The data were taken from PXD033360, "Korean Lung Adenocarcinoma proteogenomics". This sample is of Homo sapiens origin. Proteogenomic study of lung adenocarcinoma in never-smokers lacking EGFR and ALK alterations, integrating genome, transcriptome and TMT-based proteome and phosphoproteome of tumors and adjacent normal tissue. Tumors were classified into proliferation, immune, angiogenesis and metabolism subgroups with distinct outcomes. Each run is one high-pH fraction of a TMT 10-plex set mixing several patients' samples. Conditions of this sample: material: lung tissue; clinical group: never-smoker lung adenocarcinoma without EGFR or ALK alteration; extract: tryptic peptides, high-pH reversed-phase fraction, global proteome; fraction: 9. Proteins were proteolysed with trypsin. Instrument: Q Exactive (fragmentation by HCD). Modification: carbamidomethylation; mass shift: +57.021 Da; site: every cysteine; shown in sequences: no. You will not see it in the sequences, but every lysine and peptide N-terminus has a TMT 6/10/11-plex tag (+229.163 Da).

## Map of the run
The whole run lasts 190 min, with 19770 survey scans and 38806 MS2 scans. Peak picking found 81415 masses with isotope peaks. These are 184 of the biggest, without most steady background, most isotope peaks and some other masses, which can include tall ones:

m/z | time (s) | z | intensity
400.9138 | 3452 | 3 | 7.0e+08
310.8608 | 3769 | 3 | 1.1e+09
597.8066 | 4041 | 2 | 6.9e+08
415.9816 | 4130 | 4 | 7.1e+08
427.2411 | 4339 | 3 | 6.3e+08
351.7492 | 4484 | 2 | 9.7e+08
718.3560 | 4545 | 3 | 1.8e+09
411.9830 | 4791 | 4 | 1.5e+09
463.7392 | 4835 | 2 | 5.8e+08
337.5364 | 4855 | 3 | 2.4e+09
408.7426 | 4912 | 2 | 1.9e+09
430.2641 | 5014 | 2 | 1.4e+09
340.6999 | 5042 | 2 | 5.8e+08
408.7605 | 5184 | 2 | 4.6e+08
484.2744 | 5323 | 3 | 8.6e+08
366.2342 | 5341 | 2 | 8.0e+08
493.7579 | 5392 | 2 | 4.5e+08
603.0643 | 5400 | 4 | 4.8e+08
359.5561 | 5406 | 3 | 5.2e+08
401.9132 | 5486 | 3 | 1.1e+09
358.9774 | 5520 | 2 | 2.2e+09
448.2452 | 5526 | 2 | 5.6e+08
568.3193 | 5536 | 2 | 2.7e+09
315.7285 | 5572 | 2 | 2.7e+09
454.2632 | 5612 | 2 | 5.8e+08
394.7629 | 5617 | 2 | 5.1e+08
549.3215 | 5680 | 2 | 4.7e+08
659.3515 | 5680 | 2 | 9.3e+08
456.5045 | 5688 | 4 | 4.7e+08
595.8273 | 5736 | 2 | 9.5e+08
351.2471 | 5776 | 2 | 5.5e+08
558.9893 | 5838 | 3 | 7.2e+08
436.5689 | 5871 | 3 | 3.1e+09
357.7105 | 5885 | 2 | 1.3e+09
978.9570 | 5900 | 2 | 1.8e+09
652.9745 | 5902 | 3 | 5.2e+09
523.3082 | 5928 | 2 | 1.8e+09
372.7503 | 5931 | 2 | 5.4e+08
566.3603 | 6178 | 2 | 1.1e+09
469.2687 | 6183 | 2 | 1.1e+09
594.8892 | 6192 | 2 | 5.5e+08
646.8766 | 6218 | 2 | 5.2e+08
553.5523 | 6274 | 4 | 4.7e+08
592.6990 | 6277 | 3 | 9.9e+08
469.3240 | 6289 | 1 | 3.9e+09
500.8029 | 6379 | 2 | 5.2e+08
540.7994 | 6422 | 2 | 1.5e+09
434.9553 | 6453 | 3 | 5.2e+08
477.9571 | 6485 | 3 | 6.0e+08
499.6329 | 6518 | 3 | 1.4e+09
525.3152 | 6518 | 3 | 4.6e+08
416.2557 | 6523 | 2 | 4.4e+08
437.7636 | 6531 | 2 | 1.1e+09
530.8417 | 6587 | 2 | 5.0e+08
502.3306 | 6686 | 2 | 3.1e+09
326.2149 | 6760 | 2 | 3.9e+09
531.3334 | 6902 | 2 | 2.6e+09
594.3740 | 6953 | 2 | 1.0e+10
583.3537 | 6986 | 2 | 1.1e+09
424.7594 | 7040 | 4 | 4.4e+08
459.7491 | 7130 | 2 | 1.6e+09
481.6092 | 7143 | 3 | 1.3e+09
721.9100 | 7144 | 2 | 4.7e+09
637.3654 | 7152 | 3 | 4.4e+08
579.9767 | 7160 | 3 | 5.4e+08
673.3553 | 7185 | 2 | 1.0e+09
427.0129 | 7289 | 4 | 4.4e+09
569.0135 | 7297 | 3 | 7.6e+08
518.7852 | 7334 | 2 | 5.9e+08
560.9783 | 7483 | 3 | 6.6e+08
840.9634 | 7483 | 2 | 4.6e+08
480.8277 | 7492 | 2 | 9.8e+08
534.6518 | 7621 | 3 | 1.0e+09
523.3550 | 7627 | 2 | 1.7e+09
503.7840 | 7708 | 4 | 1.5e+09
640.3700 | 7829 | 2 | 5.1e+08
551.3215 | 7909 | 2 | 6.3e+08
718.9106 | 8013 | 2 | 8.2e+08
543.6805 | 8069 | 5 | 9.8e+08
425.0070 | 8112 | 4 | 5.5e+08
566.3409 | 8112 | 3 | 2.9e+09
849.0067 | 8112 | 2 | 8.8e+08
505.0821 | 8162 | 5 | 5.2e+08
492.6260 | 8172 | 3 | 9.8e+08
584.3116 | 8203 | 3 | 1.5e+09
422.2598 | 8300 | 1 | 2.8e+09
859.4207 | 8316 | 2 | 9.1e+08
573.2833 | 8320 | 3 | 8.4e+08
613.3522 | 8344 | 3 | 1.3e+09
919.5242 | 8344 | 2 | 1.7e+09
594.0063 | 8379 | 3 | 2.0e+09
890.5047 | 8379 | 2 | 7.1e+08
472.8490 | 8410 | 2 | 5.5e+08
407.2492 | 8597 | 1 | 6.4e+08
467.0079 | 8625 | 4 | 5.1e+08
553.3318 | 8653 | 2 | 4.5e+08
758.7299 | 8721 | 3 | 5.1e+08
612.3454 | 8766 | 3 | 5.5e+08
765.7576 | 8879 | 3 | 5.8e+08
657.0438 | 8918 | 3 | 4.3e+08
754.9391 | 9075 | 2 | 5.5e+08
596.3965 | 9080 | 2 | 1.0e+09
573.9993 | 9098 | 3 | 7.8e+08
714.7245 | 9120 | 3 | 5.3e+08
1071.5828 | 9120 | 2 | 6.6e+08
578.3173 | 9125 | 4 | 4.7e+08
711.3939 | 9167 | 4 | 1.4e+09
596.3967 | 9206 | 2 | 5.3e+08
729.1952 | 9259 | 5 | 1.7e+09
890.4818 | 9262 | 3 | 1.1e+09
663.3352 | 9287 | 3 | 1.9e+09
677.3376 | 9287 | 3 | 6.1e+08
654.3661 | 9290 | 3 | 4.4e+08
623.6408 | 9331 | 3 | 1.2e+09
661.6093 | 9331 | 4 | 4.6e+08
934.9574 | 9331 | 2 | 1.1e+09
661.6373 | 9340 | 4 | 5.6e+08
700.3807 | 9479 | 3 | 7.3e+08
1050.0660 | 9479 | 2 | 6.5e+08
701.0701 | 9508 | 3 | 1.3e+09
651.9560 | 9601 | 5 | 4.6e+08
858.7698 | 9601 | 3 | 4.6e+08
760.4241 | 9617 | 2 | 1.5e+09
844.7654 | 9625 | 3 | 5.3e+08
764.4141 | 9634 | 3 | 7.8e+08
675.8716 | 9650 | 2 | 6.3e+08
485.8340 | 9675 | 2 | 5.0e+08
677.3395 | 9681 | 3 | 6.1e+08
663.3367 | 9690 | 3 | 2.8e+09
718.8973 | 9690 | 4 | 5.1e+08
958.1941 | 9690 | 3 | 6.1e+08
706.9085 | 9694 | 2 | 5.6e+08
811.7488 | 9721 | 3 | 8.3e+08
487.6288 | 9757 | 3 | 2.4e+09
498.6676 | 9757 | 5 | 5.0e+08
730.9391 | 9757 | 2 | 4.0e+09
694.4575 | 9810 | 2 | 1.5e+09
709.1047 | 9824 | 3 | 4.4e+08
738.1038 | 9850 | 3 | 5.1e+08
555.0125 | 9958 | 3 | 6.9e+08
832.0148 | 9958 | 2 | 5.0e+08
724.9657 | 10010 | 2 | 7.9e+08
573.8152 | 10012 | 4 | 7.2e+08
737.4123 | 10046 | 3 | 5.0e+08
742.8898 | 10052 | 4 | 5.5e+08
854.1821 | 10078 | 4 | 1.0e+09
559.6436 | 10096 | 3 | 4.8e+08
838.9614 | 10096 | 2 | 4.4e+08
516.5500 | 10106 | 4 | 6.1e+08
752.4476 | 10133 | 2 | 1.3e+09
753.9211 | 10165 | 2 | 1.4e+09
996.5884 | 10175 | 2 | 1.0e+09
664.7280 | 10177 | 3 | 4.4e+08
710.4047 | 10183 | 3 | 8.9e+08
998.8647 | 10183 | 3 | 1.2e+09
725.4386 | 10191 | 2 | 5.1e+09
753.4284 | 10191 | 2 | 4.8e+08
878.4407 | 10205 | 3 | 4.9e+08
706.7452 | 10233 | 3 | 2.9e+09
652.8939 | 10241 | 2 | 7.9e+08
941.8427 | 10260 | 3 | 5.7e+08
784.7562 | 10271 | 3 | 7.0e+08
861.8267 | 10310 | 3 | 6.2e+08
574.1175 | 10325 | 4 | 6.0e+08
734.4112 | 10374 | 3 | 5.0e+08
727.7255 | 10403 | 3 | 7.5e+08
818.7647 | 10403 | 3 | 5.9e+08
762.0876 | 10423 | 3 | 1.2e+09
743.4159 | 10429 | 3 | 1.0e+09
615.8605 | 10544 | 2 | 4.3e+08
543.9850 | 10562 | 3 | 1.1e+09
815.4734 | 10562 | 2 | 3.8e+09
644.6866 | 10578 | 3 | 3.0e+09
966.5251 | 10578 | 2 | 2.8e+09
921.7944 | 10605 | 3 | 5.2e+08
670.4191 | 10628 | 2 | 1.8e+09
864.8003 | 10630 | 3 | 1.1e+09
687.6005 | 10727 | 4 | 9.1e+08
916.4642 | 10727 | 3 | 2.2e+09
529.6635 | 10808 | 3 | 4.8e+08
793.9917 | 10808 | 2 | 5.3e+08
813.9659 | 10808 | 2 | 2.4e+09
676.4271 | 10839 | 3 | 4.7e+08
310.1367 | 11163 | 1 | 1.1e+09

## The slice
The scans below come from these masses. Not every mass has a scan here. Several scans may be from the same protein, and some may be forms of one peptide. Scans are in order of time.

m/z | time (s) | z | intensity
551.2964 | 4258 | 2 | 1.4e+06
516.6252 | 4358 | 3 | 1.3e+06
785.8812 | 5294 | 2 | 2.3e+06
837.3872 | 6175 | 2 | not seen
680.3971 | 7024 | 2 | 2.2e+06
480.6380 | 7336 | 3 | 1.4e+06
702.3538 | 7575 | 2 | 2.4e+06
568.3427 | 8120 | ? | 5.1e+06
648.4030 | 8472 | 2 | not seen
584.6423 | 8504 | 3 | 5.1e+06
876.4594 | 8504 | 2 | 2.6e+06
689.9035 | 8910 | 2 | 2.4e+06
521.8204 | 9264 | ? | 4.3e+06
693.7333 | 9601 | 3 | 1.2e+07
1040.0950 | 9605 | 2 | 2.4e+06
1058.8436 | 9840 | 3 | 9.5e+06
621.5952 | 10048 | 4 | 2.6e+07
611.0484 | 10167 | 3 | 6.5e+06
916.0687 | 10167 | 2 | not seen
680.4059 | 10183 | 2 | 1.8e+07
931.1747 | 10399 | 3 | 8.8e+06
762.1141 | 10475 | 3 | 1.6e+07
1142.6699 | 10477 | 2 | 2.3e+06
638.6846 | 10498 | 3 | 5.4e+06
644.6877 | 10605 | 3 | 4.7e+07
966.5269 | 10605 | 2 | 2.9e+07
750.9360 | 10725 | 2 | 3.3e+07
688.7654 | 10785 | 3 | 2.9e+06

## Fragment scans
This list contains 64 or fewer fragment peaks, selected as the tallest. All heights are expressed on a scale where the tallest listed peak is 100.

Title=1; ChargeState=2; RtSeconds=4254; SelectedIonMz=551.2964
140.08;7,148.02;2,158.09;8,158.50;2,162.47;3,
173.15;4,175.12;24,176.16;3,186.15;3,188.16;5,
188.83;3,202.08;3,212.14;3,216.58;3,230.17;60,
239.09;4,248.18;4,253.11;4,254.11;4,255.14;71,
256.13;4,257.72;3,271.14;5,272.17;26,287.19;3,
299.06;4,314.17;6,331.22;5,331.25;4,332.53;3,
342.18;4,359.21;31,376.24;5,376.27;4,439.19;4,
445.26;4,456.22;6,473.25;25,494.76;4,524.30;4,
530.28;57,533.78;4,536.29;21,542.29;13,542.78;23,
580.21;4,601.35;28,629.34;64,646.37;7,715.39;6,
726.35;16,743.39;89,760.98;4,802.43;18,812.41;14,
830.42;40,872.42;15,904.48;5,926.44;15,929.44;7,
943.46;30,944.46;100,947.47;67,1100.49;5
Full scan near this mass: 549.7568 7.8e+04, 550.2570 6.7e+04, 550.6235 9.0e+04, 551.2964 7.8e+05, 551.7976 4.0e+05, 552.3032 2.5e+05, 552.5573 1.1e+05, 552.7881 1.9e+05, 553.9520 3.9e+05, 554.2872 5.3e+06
Marked peaks: y1-NH3+ (158.09), y1+ (175.12), int NS (202.08), intact tag (230.17), y2-NH3+ (255.14), int NGV (271.14), y2+ (272.17), a1+ (331.22), y3-NH3+ (342.18), b1+ (359.21), a2+ (445.26), b2+ (473.25), b3+ (530.28), parent-H2O++ (542.29), parent-NH3++ (542.78), a4+ (601.35), b4+ (629.34), a5+ (715.39), b5-NH3+ (726.35), b5+ (743.39), a6+ (802.43), b6-H2O+ (812.41), b6+ (830.42)
Suggested sequence: ENGVNSPR
Estimated confidence: confident

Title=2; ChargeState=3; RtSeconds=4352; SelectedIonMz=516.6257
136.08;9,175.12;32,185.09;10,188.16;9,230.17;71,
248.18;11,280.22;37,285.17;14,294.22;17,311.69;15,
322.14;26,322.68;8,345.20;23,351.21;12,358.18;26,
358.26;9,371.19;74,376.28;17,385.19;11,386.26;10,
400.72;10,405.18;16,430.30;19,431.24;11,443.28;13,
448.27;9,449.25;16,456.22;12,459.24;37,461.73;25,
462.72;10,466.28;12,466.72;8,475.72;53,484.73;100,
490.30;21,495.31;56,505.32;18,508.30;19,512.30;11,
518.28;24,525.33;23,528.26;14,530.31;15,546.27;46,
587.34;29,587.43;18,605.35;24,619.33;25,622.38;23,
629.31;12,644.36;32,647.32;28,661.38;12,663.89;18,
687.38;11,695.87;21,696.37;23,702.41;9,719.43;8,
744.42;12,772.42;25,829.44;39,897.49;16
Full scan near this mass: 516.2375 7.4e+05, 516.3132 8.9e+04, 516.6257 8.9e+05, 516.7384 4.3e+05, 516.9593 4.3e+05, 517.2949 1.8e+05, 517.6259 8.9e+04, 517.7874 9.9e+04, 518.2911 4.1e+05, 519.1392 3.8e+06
Marked peaks: y1+ (175.12), intact tag (230.17), y5++ (311.69), int PPR (351.21), a2+ (358.26), b2+ (386.26), b3+ (443.28), int PPPR (448.27), y4-NH3+ (508.30), b4-H2O+ (512.30), y4+ (525.33), b4+ (530.31), b5+ (587.34), y5-NH3+ (605.35), y5+ (622.38), b6+ (644.36), b13++ (687.38), y6-NH3+ (702.41), y6+ (719.43), a7+ (744.42), b7+ (772.42), b8+ (829.44)
Suggested sequence: GVGSGGQGPPPPRR
Estimated confidence: confident

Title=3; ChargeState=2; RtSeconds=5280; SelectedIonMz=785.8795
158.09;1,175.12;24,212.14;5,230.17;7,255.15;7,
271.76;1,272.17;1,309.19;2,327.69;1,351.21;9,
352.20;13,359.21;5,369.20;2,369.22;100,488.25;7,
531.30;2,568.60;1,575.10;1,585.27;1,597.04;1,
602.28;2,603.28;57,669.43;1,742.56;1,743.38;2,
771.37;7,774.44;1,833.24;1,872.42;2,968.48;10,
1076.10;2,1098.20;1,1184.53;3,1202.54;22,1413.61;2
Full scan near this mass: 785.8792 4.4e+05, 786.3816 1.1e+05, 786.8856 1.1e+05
Marked peaks: y1-NH3+ (158.09), y1+ (175.12), intact tag (230.17), y2-NH3+ (255.15), y2+ (272.17), y3-H2O+ (351.21), y3-NH3+ (352.20), b1+ (359.21), y3+ (369.22), b2+ (488.25), b3-H2O+ (585.27), b3+ (603.28), a5+ (743.38), b5+ (771.37), b6+ (872.42), y10+ (968.48), b10-H2O+ (1184.53), b10+ (1202.54)
Suggested sequence: EEDPATGTGDPPR
Estimated confidence: confident

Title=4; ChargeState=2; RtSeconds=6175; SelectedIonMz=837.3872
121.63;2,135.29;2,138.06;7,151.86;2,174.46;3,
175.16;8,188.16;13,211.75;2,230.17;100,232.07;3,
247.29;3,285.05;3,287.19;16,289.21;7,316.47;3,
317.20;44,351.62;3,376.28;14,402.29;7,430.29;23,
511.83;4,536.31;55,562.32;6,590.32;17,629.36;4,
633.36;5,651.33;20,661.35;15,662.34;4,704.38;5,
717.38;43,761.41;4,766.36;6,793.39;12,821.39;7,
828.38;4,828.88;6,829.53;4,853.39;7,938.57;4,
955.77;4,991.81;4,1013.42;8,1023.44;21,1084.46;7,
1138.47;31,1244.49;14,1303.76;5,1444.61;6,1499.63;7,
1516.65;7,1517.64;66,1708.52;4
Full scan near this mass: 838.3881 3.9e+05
Marked peaks: intact tag (230.17), int CA (232.07), a1+ (289.21), b1+ (317.20), y1+ (376.28), a2+ (402.29), b2+ (430.29), y2+ (536.31), a3+ (562.32), b3+ (590.32), a4+ (633.36), y3+ (651.33), b4+ (661.35), y4+ (766.36), a5+ (793.39), b5+ (821.39), parent-H2O++ (828.38), parent-NH3++ (828.88), y5+ (853.39), y6+ (1013.42), b7+ (1023.44), y7+ (1084.46), b8+ (1138.47), y8+ (1244.49)
Suggested sequence: SLCACSDDCK
Estimated confidence: confident

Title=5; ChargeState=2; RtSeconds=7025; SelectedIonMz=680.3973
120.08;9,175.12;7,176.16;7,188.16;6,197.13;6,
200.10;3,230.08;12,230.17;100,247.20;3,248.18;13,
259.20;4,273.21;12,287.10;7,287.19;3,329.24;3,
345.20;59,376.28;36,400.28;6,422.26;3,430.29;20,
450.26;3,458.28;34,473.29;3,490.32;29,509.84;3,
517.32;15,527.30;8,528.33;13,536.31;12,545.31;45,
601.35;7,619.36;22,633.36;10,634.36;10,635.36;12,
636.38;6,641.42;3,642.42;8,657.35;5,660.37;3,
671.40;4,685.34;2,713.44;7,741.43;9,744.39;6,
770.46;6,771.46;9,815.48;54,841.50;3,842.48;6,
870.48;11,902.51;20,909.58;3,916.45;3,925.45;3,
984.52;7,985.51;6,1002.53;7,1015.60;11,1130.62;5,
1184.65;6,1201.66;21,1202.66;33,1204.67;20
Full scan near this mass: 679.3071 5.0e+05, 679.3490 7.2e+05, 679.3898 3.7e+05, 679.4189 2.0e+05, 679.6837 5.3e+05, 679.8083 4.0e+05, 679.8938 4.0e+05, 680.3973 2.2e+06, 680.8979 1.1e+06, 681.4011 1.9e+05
Marked peaks: int PV (197.13), intact tag (230.17), b1+ (345.20), y1+ (376.28), a2+ (430.29), b2+ (458.28), y2-NH3+ (473.29), y2+ (490.32), a3+ (517.32), b3-H2O+ (527.30), b3+ (545.31), y3-H2O+ (601.35), y3+ (619.36), parent-H2O++ (671.40), a5+ (713.44), b5+ (741.43), y5+ (815.48), a6+ (842.48), b6+ (870.48), y6+ (902.51), b7+ (984.52), y7+ (1015.60)
Suggested sequence: DLSPVENK
Estimated confidence: confident

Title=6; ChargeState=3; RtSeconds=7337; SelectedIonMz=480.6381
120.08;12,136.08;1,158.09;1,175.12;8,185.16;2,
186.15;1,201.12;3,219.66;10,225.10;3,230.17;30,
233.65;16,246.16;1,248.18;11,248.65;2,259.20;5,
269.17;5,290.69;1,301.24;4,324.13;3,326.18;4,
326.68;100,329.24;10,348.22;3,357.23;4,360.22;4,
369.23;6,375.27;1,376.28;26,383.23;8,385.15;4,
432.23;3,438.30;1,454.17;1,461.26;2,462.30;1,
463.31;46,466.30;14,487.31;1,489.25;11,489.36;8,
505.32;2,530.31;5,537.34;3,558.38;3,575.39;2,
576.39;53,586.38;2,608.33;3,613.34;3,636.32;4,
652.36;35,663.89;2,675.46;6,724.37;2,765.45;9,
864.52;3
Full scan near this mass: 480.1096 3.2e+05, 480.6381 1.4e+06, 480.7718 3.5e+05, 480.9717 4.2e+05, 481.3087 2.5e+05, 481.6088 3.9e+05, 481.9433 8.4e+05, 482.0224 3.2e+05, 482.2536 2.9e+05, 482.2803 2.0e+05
Marked peaks: int IS (201.12), intact tag (230.17), b2++ (233.65), b3++ (269.17), a1+ (301.24), int HAD (324.13), b4++ (326.68), b1+ (329.24), y1+ (376.28), b5++ (383.23), a2+ (438.30), y2+ (463.31), b2+ (466.30), b3+ (537.34), y3-H2O+ (558.38), y3+ (576.39), b4+ (652.36), y4+ (675.46), b5+ (765.45), b6+ (864.52)
Suggested sequence: VHADLVISK
Estimated confidence: confident

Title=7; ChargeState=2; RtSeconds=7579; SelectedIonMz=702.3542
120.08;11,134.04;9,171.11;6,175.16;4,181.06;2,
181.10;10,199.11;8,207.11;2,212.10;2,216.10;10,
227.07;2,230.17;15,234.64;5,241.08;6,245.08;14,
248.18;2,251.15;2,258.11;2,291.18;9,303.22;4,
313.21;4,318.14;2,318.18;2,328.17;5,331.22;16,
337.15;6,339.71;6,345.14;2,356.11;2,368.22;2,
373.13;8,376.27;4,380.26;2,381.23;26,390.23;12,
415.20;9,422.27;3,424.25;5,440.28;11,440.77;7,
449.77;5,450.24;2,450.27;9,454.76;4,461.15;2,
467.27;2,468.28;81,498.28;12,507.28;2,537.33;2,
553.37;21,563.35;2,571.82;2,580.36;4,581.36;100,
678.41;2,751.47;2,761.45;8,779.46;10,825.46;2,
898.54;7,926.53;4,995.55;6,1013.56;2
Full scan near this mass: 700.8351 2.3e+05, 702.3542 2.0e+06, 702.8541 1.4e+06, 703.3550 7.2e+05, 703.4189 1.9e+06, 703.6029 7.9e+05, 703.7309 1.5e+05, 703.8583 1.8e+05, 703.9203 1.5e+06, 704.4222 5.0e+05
Marked peaks: imm(F) (120.08), y1+ (134.04), int PT-CO (171.11), int PT-H2O (181.10), int PT (199.11), int SQ (216.10), intact tag (230.17), y2-H2O+ (245.08), int HL (251.15), int QE (258.11), a1+ (303.22), b1+ (331.22), int SQE (345.14), y3-H2O+ (373.13), b5-H2O++ (381.23), b5++ (390.23), a2+ (440.28), b2-H2O+ (450.27), b6-H2O++ (454.76), y4-NH3+ (461.15), b2+ (468.28), b7-H2O++ (498.28), b7++ (507.28), a3+ (553.37), b3-H2O+ (563.35), b3+ (581.36), b4+ (678.41), a5+ (751.47), b5-H2O+ (761.45), b5+ (779.46), a6+ (898.54), b6+ (926.53), b7-H2O+ (995.55), b7+ (1013.56)
Suggested sequence: THLPTFSQED
Estimated confidence: confident

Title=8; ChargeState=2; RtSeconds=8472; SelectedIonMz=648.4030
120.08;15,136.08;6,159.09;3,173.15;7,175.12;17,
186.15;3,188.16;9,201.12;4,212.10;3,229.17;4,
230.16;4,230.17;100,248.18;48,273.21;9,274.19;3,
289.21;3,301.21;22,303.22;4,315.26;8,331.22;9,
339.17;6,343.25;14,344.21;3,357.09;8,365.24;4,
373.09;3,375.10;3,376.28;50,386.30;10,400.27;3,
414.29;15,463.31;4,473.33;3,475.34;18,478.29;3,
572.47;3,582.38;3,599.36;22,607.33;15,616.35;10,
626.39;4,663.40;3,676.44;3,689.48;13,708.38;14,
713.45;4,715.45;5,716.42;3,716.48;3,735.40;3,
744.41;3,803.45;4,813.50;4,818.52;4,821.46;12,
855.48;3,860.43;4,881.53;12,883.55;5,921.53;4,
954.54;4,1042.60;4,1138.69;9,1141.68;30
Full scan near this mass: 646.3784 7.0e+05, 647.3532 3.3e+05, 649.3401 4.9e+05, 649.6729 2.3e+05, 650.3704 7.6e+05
Marked peaks: imm(F) (120.08), intact tag (230.17), a1+ (303.22), b1+ (331.22), y1+ (376.28), y2+ (475.34), b2+ (478.29), b3+ (607.33), y4+ (689.48), b4+ (708.38), b5-H2O+ (803.45), y5+ (818.52), b5+ (821.46)
Suggested sequence: TFETIVK
Estimated confidence: probable

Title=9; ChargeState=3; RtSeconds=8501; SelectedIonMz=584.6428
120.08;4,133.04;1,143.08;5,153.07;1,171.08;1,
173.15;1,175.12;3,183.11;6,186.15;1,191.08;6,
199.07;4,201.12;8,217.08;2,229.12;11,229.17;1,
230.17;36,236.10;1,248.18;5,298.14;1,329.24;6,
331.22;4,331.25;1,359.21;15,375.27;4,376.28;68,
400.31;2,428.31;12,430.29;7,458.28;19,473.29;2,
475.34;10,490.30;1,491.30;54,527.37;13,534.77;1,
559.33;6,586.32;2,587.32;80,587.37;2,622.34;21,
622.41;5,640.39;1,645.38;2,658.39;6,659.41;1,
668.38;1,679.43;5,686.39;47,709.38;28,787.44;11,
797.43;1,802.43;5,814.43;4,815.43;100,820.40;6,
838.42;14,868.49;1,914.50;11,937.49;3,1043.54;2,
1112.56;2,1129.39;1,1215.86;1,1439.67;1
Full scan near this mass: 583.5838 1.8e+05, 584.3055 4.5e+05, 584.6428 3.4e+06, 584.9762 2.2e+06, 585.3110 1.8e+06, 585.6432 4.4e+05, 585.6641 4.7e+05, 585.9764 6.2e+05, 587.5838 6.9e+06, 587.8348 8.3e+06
Marked peaks: int ES-H2O (199.07), int VE-CO (201.12), int ES (217.08), int VE (229.12), intact tag (230.17), a1+ (331.22), b1+ (359.21), y1+ (376.28), a2+ (430.29), b2+ (458.28), y2-H2O+ (473.29), y2+ (491.30), a3+ (559.33), b3+ (587.32), y3+ (622.34), a4+ (658.39), b4-H2O+ (668.38), b4+ (686.39), y4+ (709.38), a5+ (787.44), b5-H2O+ (797.43), b5+ (815.43), y5-H2O+ (820.40), y5+ (838.42), b6+ (914.50), y6+ (937.49), b7+ (1043.54), b8-H2O+ (1112.56)
Suggested sequence: EVEVEVESMDK
Estimated confidence: confident
Another precursor seems to contribute: VVVCDNGTGFVK, charge 3, m/z 585.00; its peaks: b2+ (428.31), y2+ (475.34), b3+ (527.37), y3+ (622.41), y4+ (679.43), b5+ (802.43)

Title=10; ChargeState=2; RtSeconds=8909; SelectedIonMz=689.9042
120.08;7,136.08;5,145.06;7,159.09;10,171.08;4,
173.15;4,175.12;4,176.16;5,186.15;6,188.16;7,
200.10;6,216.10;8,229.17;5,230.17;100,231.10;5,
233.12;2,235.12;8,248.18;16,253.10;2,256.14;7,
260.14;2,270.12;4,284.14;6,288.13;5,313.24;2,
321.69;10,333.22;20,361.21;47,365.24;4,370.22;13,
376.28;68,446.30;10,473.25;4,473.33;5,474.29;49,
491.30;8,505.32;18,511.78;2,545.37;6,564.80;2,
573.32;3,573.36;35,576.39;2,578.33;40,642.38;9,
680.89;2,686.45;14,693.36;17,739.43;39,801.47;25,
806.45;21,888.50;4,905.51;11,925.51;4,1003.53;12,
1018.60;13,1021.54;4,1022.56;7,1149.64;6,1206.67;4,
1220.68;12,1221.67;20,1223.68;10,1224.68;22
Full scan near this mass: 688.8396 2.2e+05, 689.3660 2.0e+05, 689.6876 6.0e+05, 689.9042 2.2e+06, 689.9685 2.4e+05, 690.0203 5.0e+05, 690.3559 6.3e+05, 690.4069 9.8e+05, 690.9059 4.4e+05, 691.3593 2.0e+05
Marked peaks: intact tag (230.17), a1+ (333.22), b1+ (361.21), y1+ (376.28), a2+ (446.30), b2+ (474.29), y2+ (491.30), a3+ (545.37), b3+ (573.36), y3+ (578.33), parent-H2O++ (680.89), b4+ (686.45), y4+ (693.36), b5+ (801.47), y5+ (806.45), b6+ (888.50), y6+ (905.51), b7+ (1003.53), y7+ (1018.60)
Suggested sequence: MLVLDSDK
Estimated confidence: confident

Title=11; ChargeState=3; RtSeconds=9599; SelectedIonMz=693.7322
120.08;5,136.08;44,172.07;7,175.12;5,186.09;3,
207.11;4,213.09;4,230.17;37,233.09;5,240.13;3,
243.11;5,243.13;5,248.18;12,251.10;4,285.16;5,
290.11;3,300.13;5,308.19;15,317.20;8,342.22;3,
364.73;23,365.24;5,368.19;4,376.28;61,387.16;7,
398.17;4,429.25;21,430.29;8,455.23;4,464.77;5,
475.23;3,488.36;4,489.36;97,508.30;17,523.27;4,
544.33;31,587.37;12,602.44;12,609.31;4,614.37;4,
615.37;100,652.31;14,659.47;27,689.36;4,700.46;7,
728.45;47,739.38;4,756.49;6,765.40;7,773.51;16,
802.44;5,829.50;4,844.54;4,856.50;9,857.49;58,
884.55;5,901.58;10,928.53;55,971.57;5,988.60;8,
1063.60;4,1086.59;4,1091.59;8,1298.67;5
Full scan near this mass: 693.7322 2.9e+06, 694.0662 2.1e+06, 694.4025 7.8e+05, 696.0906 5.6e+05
Marked peaks: imm(Y) (136.08), int NG (172.07), int NA (186.09), intact tag (230.17), int YS-H2O (233.09), int GAN (243.11), int IE (243.13), int YS (251.10), int NGI (285.16), int GANG (300.13), b1+ (317.20), y1+ (376.28), b2+ (430.29), y2+ (489.36), b3+ (544.33), a4+ (587.37), y3+ (602.44), b4+ (615.37), y4+ (659.47), a5+ (700.46), b5+ (728.45), y5-NH3+ (756.49), y5+ (773.51), a6+ (829.50), y6+ (844.54), b6+ (857.49), y7-NH3+ (884.55), y7+ (901.58), b7+ (928.53), y8-NH3+ (971.57), y8+ (988.60), a8+ (1063.60), b8+ (1091.59)
Suggested sequence: SINAIEAYSGANGILK
Estimated confidence: confident

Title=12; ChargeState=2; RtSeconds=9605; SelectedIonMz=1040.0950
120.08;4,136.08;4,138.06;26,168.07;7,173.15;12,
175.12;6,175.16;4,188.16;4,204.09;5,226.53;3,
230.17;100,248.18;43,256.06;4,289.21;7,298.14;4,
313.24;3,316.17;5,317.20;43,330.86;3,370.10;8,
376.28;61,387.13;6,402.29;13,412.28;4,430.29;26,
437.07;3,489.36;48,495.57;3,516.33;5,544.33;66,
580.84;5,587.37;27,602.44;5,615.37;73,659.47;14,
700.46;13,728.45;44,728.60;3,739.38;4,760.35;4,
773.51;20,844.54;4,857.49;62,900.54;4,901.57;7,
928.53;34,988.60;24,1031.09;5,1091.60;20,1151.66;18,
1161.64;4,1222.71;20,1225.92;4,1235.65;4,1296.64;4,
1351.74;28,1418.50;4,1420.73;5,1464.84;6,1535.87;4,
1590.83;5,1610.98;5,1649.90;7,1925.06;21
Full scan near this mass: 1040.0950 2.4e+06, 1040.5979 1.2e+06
Same neutral mass as scan 11, in a different charge state and at about the same time. Shared peaks include that scan's y1+, y2+, y3+, y4+, y5+, y6+, y7+ and y8+.
Marked peaks: imm(Y) (136.08), intact tag (230.17), a1+ (289.21), b1+ (317.20), y1+ (376.28), a2+ (402.29), b2-H2O+ (412.28), b2+ (430.29), y2+ (489.36), a3+ (516.33), b3+ (544.33), a4+ (587.37), y3+ (602.44), b4+ (615.37), y4+ (659.47), a5+ (700.46), b5+ (728.45), y5+ (773.51), y6+ (844.54), b6+ (857.49), a7+ (900.54), y7+ (901.57), b7+ (928.53), y8+ (988.60), parent-H2O++ (1031.09), b8+ (1091.60), y9+ (1151.66), y10+ (1222.71), b10+ (1235.65), y11+ (1351.74), b12+ (1420.73), y12+ (1464.84), y13+ (1535.87), b14+ (1590.83), y14+ (1649.90)
Suggested sequence: SINAIEAYSGANGILK
Estimated confidence: confident

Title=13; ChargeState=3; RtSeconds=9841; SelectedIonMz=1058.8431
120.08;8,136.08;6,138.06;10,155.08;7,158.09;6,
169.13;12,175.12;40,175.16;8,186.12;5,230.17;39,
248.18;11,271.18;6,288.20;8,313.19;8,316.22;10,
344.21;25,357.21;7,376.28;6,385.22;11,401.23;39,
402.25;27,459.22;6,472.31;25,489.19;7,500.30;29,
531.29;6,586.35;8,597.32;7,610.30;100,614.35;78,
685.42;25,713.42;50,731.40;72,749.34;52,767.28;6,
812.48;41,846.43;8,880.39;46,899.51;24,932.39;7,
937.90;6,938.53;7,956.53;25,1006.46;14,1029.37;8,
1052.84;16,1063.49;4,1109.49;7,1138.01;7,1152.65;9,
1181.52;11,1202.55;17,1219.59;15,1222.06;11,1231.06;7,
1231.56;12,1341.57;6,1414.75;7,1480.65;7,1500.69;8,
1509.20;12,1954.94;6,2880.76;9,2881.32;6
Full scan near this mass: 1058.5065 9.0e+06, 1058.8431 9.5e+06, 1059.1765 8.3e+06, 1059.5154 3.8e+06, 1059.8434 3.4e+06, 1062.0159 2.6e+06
Marked peaks: imm(F) (120.08), imm(Y) (136.08), int GP (155.08), y1-NH3+ (158.09), y1+ (175.12), intact tag (230.17), y2-NH3+ (271.18), y2+ (288.20), int VNV (313.19), a1+ (316.22), b1+ (344.21), y3-NH3+ (385.22), b2+ (401.23), y3+ (402.25), int PVFD (459.22), a3+ (472.31), int DGRC (489.19), b3+ (500.30), y4+ (531.29), a4+ (586.35), b4-NH3+ (597.32), y10++ (610.30), b4+ (614.35), a5+ (685.42), b5+ (713.42), y6+ (731.40), y12++ (749.34), b6+ (812.48), y7+ (846.43), y14++ (880.39), b7+ (899.51), y15++ (937.90), b8-H2O+ (938.53), b8+ (956.53), y8+ (1006.46), parent-NH3+++ (1052.84), y18++ (1109.49), y19++ (1138.01), b10+ (1152.65), y20++ (1181.52), y10-NH3+ (1202.55), y10+ (1219.59), b20++ (1222.06), y21++ (1231.06), y21++ isotope (1231.56), b12+ (1414.75), y12-NH3+ (1480.65), b16+ (1954.94)
Suggested sequence: NGVNVVSGPVFDFDYDGRCDSLENLR via the M+1 peak
Estimated confidence: confident

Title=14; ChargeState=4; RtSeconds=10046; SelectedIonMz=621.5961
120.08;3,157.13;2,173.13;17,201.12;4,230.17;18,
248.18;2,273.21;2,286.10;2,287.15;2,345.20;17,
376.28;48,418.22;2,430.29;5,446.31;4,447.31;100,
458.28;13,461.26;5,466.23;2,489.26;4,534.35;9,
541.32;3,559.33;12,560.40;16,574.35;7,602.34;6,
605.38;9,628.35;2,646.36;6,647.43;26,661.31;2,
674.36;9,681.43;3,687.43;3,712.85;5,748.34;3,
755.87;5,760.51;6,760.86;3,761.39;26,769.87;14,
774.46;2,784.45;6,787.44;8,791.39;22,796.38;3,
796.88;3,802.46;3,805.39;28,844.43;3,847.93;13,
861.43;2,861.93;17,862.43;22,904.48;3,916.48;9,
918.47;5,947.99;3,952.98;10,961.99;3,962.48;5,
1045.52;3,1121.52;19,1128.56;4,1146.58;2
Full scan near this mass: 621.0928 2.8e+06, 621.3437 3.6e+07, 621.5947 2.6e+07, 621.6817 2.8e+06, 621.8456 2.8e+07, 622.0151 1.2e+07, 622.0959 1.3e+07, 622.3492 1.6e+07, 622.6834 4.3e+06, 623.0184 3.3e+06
Marked peaks: imm(F) (120.08), int LS-CO (173.13), int LS (201.12), intact tag (230.17), b1+ (345.20), y1+ (376.28), int FRN (418.22), a2+ (430.29), y2+ (447.31), b2+ (458.28), int FRNA (489.26), b3-H2O+ (541.32), b3+ (559.33), y3+ (560.40), b4-H2O+ (628.35), b4+ (646.36), y4+ (647.43), y10++ (681.43), b11++ (712.85), y5+ (760.51), b12-H2O++ (760.86), b5+ (761.39), b12++ (769.87), b13-H2O++ (796.38), b13-NH3++ (796.88), y13-NH3++ (802.46), b13++ (805.39), b6-H2O+ (844.43), b14++ (861.93), b6+ (862.43), b15++ (918.47), b16-H2O++ (952.98), b16++ (961.99), b16++ isotope (962.48), b9+ (1121.52)
Suggested sequence: DITSDTSGDFRNALLSLAK via the M+1 peak
Estimated confidence: confident

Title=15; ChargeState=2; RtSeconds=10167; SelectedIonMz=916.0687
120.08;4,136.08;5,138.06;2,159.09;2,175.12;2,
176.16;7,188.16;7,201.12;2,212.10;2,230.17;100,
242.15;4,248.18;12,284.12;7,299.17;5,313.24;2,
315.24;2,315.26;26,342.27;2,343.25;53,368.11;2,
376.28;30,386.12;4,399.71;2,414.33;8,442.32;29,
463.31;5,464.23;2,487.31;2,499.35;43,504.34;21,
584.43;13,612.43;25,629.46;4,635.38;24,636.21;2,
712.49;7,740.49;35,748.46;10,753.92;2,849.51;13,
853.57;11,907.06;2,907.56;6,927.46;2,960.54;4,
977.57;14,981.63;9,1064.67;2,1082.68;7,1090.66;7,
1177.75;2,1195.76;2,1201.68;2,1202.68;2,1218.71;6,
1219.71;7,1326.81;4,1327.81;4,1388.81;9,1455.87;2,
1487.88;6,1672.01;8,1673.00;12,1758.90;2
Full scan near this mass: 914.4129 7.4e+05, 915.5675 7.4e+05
Marked peaks: intact tag (230.17), int IQ (242.15), int GIQ (299.17), a1+ (315.26), b1+ (343.25), y1+ (376.28), a2+ (414.33), b2+ (442.32), y2-NH3+ (487.31), b3+ (499.35), y2+ (504.34), a4+ (584.43), b4+ (612.43), y3+ (635.38), a5+ (712.49), b5+ (740.49), y4+ (748.46), y5+ (849.51), b6+ (853.57), parent-NH3++ (907.06), parent-NH3++ isotope (907.56), y6-NH3+ (960.54), y6+ (977.57), b7+ (981.63), b8-H2O+ (1064.67), b8+ (1082.68), y7+ (1090.66), b9-H2O+ (1177.75), b9+ (1195.76), y8-NH3+ (1201.68), y8-NH3+ isotope (1202.68), y8+ (1218.71), y8+ isotope (1219.71), b10+ (1326.81), b10+ isotope (1327.81), y10+ (1388.81), y11+ (1487.88)
Suggested sequence: LVGIQIQTLMQK via the M+1 peak
Estimated confidence: confident

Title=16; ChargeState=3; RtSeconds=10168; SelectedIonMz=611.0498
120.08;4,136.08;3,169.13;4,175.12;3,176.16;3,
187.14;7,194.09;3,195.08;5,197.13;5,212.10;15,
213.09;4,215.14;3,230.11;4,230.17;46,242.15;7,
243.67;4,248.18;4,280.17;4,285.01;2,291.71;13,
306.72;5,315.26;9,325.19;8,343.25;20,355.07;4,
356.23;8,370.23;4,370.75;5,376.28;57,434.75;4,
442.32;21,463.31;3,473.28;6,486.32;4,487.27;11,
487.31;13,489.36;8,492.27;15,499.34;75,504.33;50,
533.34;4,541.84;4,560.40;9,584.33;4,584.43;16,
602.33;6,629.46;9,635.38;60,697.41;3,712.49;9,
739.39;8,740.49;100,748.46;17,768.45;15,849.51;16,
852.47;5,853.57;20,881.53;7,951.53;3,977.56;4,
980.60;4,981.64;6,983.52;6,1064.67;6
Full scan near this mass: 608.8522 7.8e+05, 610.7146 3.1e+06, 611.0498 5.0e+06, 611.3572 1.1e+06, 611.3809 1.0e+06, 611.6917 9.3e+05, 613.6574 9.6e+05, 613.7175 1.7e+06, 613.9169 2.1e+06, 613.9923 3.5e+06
Marked peaks: int TL-CO (187.14), int TL-H2O (197.13), int QT-H2O (212.10), int TL (215.14), int QT (230.11), intact tag (230.17), int IQ (242.15), a1+ (315.26), b1+ (343.25), y1+ (376.28), b2+ (442.32), y2-H2O+ (486.32), y2-NH3+ (487.31), b3+ (499.34), y2+ (504.33), y3+ (635.38), a5+ (712.49), b5+ (740.49), y4+ (748.46), y5+ (849.51), b6+ (853.57), y6+ (977.56), b7+ (981.64), b8-H2O+ (1064.67)
Suggested sequence: LVGIQIQTLMQK via the M+1 peak
Estimated confidence: confident

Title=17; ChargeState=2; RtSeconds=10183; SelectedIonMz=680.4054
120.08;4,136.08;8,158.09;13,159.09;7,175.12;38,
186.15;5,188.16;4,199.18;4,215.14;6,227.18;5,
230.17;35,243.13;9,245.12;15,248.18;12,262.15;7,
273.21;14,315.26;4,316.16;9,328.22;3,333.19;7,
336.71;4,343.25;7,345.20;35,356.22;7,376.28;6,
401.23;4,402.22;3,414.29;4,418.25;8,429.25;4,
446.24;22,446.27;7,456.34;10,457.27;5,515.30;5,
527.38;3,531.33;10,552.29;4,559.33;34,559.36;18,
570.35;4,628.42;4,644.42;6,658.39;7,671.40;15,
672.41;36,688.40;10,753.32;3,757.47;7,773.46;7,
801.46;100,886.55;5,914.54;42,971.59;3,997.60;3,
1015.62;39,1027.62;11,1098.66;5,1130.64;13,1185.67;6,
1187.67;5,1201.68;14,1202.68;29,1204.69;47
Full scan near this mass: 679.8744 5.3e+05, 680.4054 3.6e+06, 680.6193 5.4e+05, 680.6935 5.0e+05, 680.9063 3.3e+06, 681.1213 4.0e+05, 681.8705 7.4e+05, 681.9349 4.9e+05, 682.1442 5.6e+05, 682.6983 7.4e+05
Marked peaks: y1-NH3+ (158.09), y1+ (175.12), int LI-CO (199.18), int TL (215.14), int LI (227.18), intact tag (230.17), int IE (243.13), y2-NH3+ (245.12), y2+ (262.15), y3-NH3+ (316.16), int TLI (328.22), y3+ (333.19), b1+ (345.20), int LIE (356.22), a2+ (418.25), y4-NH3+ (429.25), b2+ (446.24), y4+ (446.27), int TLIE (457.27), a3+ (531.33), b3+ (559.33), y5+ (559.36), a4+ (644.42), parent-H2O++ (671.40), b4+ (672.41), y6+ (688.40), a5+ (773.46), b5+ (801.46), a6+ (886.55), b6+ (914.54), y9-H2O+ (997.60), y9+ (1015.62), b7+ (1027.62), b8+ (1098.66)
Suggested sequence: DTLIEILASR
Estimated confidence: confident

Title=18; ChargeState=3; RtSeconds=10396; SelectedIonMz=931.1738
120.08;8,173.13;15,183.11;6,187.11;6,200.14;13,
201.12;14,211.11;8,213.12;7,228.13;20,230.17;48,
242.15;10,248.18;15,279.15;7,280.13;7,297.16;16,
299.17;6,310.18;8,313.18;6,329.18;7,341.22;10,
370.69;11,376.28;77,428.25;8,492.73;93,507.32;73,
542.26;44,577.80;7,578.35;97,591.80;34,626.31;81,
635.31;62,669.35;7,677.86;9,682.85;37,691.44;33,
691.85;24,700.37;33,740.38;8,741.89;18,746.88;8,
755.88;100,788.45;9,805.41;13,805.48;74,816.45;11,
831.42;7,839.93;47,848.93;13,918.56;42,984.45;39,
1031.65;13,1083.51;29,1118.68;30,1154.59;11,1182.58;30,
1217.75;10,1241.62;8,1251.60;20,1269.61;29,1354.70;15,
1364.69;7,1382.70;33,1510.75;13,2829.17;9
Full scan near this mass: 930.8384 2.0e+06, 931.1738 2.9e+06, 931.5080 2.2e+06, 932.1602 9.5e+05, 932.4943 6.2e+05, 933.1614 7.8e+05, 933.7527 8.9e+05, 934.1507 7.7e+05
Marked peaks: intact tag (230.17), int NLA (299.17), int SLQ (329.18), int LQV (341.22), y1+ (376.28), int VSLQ (428.25), y2+ (507.32), y3+ (578.35), y4+ (691.44), b5-CH4SO+ (740.38), y5-NH3+ (788.45), y5+ (805.48), y6+ (918.56), b7-CH4SO+ (984.45), y7+ (1031.65), b8-CH4SO+ (1083.51), y8+ (1118.68), b9-CH4SO+ (1182.58), y9+ (1217.75), b10-CH4SO+ (1269.61), b11-CH4SO+ (1382.70), b12-CH4SO+ (1510.75)
Suggested sequence: QDM[Oxidation]PSEDVVSLQVSLINLAMK
Estimated confidence: probable

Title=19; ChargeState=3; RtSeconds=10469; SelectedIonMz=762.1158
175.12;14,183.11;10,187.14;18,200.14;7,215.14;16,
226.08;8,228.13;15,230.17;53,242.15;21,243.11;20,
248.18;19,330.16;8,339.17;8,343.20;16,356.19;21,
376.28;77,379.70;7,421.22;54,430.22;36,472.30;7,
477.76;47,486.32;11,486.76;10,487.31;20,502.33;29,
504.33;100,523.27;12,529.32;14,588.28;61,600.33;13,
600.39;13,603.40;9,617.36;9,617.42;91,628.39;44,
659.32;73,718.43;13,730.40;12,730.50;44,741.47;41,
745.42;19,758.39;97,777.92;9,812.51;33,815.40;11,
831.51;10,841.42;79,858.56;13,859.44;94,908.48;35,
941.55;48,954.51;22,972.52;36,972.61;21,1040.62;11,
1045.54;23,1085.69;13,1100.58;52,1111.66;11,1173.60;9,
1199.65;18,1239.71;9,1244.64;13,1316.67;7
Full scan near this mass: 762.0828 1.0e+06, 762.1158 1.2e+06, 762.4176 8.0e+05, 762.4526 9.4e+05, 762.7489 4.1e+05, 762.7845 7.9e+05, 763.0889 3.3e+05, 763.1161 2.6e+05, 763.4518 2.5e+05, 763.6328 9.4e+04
Marked peaks: int TI-CO (187.14), int QV-CO (200.14), int TI (215.14), int QV (228.13), intact tag (230.17), int IQ (242.15), int NQ (243.11), int TIQ (343.20), int LNQ (356.19), y1+ (376.28), y2-H2O+ (486.32), y2-NH3+ (487.31), y2+ (504.33), b3+ (588.28), y3-NH3+ (600.39), y3+ (617.42), b4+ (659.32), a5+ (730.40), y4+ (730.50), b5+ (758.39), b6-H2O+ (841.42), y5+ (858.56), b6+ (859.44), b7-H2O+ (954.51), b7+ (972.52), y6+ (972.61), y7+ (1085.69), b8+ (1100.58), b9+ (1199.65)
Suggested sequence: ENDAVTIQVLNQLIQK
Estimated confidence: confident
Another precursor seems to contribute: LEGVLAEVAQHYQDTLIR, charge 3, m/z 762.09; its peaks: y1+ (175.12), b2+ (472.30), y4+ (502.33), b3+ (529.32), y5+ (617.36), b4+ (628.39), b5+ (741.47), y6+ (745.42), b6+ (812.51), y7+ (908.48), b7+ (941.55), b8+ (1040.62), y8+ (1045.54), b9+ (1111.66), y9+ (1173.60), b10+ (1239.71), y10+ (1244.64)

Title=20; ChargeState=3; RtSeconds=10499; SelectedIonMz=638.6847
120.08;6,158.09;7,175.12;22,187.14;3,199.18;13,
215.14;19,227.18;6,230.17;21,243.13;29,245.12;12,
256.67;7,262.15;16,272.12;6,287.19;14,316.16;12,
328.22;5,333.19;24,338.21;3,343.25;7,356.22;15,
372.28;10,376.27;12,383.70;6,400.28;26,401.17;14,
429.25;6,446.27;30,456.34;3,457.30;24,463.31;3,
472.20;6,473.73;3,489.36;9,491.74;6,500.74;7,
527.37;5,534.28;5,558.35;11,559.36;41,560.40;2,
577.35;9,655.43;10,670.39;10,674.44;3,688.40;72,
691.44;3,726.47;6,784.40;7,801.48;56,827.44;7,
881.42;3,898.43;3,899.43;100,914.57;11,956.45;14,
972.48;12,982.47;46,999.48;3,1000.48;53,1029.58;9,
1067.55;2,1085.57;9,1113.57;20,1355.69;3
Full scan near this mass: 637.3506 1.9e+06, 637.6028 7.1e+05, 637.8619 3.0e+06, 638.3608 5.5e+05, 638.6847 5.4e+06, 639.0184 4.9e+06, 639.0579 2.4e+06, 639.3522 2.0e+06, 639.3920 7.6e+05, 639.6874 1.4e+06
Against scan 17, this peptide measures about 554.24 Da heavier. Recurring here: scan 17's y1+, y2+, y3+, y4+, y5+ and y6+. Shifted by that mass: that scan's b1+ to 899.43 (b7+ here), b2+ to 1000.48 (b8+ here), b3+ to 1113.57 (b9+ here), b5+ to 1355.69 (b11+ here).
Marked peaks: y1-NH3+ (158.09), y1+ (175.12), int TL-CO (187.14), int LI-CO (199.18), int TL (215.14), int LI (227.18), intact tag (230.17), int IE (243.13), y2-NH3+ (245.12), y2+ (262.15), b1+ (287.19), y3-NH3+ (316.16), int TLI (328.22), y3+ (333.19), int LIE-H2O (338.21), int LIE (356.22), a2+ (372.28), b2+ (400.28), y4-NH3+ (429.25), y4+ (446.27), b3+ (457.30), b4+ (558.35), y5+ (559.36), y6-H2O+ (670.39), y6+ (688.40), b6+ (784.40), y7+ (801.48), b7-H2O+ (881.42), b7+ (899.43), y8+ (914.57), a8+ (972.48), b8-H2O+ (982.47), b8+ (1000.48), a9+ (1085.57), b9+ (1113.57), b11+ (1355.69)
Suggested sequence: GLGTD[Dehydrated]EDTLIEILASR
Estimated confidence: possible
Also possible: GLGTDE[Dehydrated]DTLIEILASR (unlikely); GLGTDED[Dehydrated]TLIEILASR (unlikely)
Same sequence; the site is what is uncertain.

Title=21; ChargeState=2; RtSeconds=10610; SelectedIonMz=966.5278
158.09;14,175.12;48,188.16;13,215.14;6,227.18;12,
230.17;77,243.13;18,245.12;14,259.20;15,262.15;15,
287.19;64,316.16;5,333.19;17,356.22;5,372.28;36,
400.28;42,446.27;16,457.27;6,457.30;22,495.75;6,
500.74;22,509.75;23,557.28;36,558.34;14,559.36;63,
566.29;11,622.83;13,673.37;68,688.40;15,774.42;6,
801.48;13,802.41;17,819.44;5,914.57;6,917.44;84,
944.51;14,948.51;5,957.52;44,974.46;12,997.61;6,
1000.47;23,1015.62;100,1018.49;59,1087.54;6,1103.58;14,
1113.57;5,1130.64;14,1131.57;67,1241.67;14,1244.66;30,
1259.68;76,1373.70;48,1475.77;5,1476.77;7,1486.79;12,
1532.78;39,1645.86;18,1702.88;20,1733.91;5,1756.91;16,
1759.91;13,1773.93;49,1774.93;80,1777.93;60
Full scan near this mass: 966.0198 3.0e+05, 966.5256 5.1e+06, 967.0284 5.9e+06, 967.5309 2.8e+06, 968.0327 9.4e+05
Against scan 17, the neutral mass is about 572.24 Da heavier. Shared peaks include that scan's y1+, y2+, y3+, y4+, y5+, y6+ and y9+. Moved by the same mass: that scan's b1+ to 917.44 (b7+ here), b2+ to 1018.49 (b8+ here), b3+ to 1131.57 (b9+ here), b4+ to 1244.66 (b10+ here), b5+ to 1373.70 (b11+ here).
Marked peaks: y1-NH3+ (158.09), y1+ (175.12), int TL (215.14), int LI (227.18), intact tag (230.17), int IE (243.13), y2-NH3+ (245.12), a1+ (259.20), y2+ (262.15), b1+ (287.19), y3-NH3+ (316.16), y3+ (333.19), int LIE (356.22), a2+ (372.28), b2+ (400.28), y4+ (446.27), int TLIE (457.27), b3+ (457.30), b4+ (558.34), y5+ (559.36), b5+ (673.37), y6+ (688.40), a6+ (774.42), y7+ (801.48), b6+ (802.41), y8+ (914.57), b7+ (917.44), parent-H2O++ (957.52), y9-H2O+ (997.61), b8-H2O+ (1000.47), y9+ (1015.62), b8+ (1018.49), a9+ (1103.58), b9-H2O+ (1113.57), y10+ (1130.64), b9+ (1131.57), y11-H2O+ (1241.67), b10+ (1244.66), y11+ (1259.68), b11+ (1373.70), y13+ (1475.77), y13+ isotope (1476.77), b12+ (1486.79), y14+ (1532.78), y15+ (1645.86)
Suggested sequence: GLGTDEDTLIEILASR
Estimated confidence: confident

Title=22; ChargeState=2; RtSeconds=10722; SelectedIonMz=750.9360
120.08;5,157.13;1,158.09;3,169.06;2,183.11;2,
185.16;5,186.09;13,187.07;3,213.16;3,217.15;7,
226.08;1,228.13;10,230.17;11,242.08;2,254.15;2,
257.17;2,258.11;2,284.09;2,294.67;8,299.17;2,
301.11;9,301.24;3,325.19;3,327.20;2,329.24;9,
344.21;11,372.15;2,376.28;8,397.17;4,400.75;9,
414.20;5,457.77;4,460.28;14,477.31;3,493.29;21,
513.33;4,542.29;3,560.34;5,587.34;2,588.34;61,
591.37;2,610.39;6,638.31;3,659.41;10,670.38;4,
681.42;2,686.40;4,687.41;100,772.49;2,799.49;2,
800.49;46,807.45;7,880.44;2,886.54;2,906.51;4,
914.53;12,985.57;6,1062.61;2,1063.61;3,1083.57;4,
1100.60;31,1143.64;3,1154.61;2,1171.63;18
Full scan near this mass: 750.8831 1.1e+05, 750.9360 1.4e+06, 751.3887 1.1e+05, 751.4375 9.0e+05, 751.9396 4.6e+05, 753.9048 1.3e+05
Marked peaks: int NA-CO (158.09), int VL-CO (185.16), int NA (186.09), int AD (187.07), int VL (213.16), y2+ (217.15), int QV (228.13), intact tag (230.17), int ADA (258.11), int LNA (299.17), int NAD (301.11), a1+ (301.24), int VLN (327.20), b1+ (329.24), int NADA (372.15), int LNAD (414.20), b2+ (460.28), a3+ (560.34), y6+ (587.34), b3+ (588.34), a4+ (659.41), b4-NH3+ (670.38), b4+ (687.41), a5+ (772.49), b5+ (800.49), a6+ (886.54), b6+ (914.53), b7+ (985.57), b8-NH3+ (1083.57), b8+ (1100.60), a9+ (1143.64), b9-NH3+ (1154.61), b9+ (1171.63)
Suggested sequence: VMQVLNADAIVV
Estimated confidence: confident

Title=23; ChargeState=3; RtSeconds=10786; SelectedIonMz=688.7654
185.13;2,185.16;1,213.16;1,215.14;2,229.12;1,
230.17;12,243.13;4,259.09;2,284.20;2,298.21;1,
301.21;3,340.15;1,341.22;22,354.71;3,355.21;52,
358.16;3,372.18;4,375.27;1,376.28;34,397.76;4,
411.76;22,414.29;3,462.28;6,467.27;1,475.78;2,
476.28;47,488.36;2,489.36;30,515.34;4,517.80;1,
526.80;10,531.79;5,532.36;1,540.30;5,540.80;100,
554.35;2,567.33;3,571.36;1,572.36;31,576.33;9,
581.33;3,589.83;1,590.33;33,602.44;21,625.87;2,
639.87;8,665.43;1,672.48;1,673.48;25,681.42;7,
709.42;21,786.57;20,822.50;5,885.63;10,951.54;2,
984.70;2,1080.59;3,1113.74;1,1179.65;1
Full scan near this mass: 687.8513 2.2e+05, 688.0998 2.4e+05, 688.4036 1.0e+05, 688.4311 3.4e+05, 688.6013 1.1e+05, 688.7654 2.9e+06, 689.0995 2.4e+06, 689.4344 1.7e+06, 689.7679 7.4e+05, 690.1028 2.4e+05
Marked peaks: int LA (185.13), int VL-CO (185.16), int VL (213.16), int LT (215.14), int EV (229.12), intact tag (230.17), int LE (243.13), int EE (259.09), int VLA (284.20), int LAL (298.21), b1+ (301.21), int EEV-H2O (340.15), b5++ (355.21), int EEV (358.16), int LEE (372.18), y1+ (376.28), b6++ (411.76), b2+ (414.29), b7-H2O++ (467.27), b7++ (476.28), y2+ (489.36), b3+ (515.34), b8-H2O++ (531.79), b8++ (540.80), b4-H2O+ (554.35), b4+ (572.36), b9-H2O++ (581.33), b9++ (590.33), y3+ (602.44), b10++ (639.87), y4+ (673.48), a5+ (681.42), b5+ (709.42), y5+ (786.57), b6+ (822.50), y6+ (885.63), b7+ (951.54), y7+ (984.70), b8+ (1080.59), y8+ (1113.74), b9+ (1179.65)
Suggested sequence: ALTGHLEEVVLALLK
Estimated confidence: confident

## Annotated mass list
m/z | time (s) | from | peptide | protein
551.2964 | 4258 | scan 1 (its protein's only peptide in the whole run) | ENGVNSPR | TP53BP2 (rests on one peptide)
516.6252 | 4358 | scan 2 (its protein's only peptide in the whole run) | GVGSGGQGPPPPRR | PRRC2A (rests on one peptide)
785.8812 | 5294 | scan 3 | EEDPATGTGDPPR | USP5
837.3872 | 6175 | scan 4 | SLCACSDDCK | ENPP1
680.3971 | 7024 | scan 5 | DLSPVENK | PRRC2C
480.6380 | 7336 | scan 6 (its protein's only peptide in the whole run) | VHADLVISK | ARID4B (rests on one peptide)
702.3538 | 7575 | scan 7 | THLPTFSQED | ENPP1
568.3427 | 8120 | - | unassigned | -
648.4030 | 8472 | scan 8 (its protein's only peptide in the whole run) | TFETIVK | MX1 (rests on one peptide)
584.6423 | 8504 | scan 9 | EVEVEVESMDK | SND1
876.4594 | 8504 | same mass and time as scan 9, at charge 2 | EVEVEVESMDK | SND1
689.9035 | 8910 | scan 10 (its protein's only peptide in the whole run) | MLVLDSDK | MAPK14 (rests on one peptide)
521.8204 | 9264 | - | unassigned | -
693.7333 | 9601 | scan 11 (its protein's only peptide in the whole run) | SINAIEAYSGANGILK | HIBADH (rests on one peptide)
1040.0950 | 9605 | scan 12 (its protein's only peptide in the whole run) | SINAIEAYSGANGILK | HIBADH (rests on one peptide)
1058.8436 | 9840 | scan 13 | NGVNVVSGPVFDFDYDGRCDSLENLR via the M+1 peak | ENPP1
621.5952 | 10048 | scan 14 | DITSDTSGDFRNALLSLAK via the M+1 peak | ANXA1
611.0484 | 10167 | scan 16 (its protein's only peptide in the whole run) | LVGIQIQTLMQK via the M+1 peak | TCN1 (rests on one peptide)
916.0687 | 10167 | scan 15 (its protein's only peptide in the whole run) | LVGIQIQTLMQK via the M+1 peak | TCN1 (rests on one peptide)
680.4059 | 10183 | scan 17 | DTLIEILASR | ANXA1
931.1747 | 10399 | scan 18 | QDM[Oxidation]PSEDVVSLQVSLINLAMK | VPS35
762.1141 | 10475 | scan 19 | ENDAVTIQVLNQLIQK | VPS35
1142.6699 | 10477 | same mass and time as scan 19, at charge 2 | ENDAVTIQVLNQLIQK | VPS35
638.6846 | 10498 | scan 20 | GLGTD[Dehydrated]EDTLIEILASR (site uncertain) | ANXA1
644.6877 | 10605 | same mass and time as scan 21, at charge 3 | GLGTDEDTLIEILASR | ANXA1
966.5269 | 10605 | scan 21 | GLGTDEDTLIEILASR | ANXA1
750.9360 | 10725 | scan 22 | VMQVLNADAIVV | SND1
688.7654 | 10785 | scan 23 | ALTGHLEEVVLALLK | ANXA1

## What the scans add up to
- Scans 4, 7 and 13: 3 peptides of Ectonucleotide pyrophosphatase/phosphodiesterase family member 1 (ENPP1, P22413). These scans cover residues 162-171, 789-814 and 916-925 of its 925 residues.
- Scans 9 and 22: 2 peptides of Staphylococcal nuclease domain-containing protein 1 (SND1, Q7KZF4). These scans cover residues 347-358 and 593-603 of its 910 residues.
- Scans 14, 17, 20, 21 and 23: 4 peptides of Annexin A1 (ANXA1, P04083). These scans cover residues 99-113, 129-144 and 167-185 of its 346 residues.
- Scans 18 and 19: 2 peptides of Vacuolar protein sorting-associated protein 35 (VPS35, Q96QK1). These scans cover residues 340-360 and 734-749 of its 796 residues.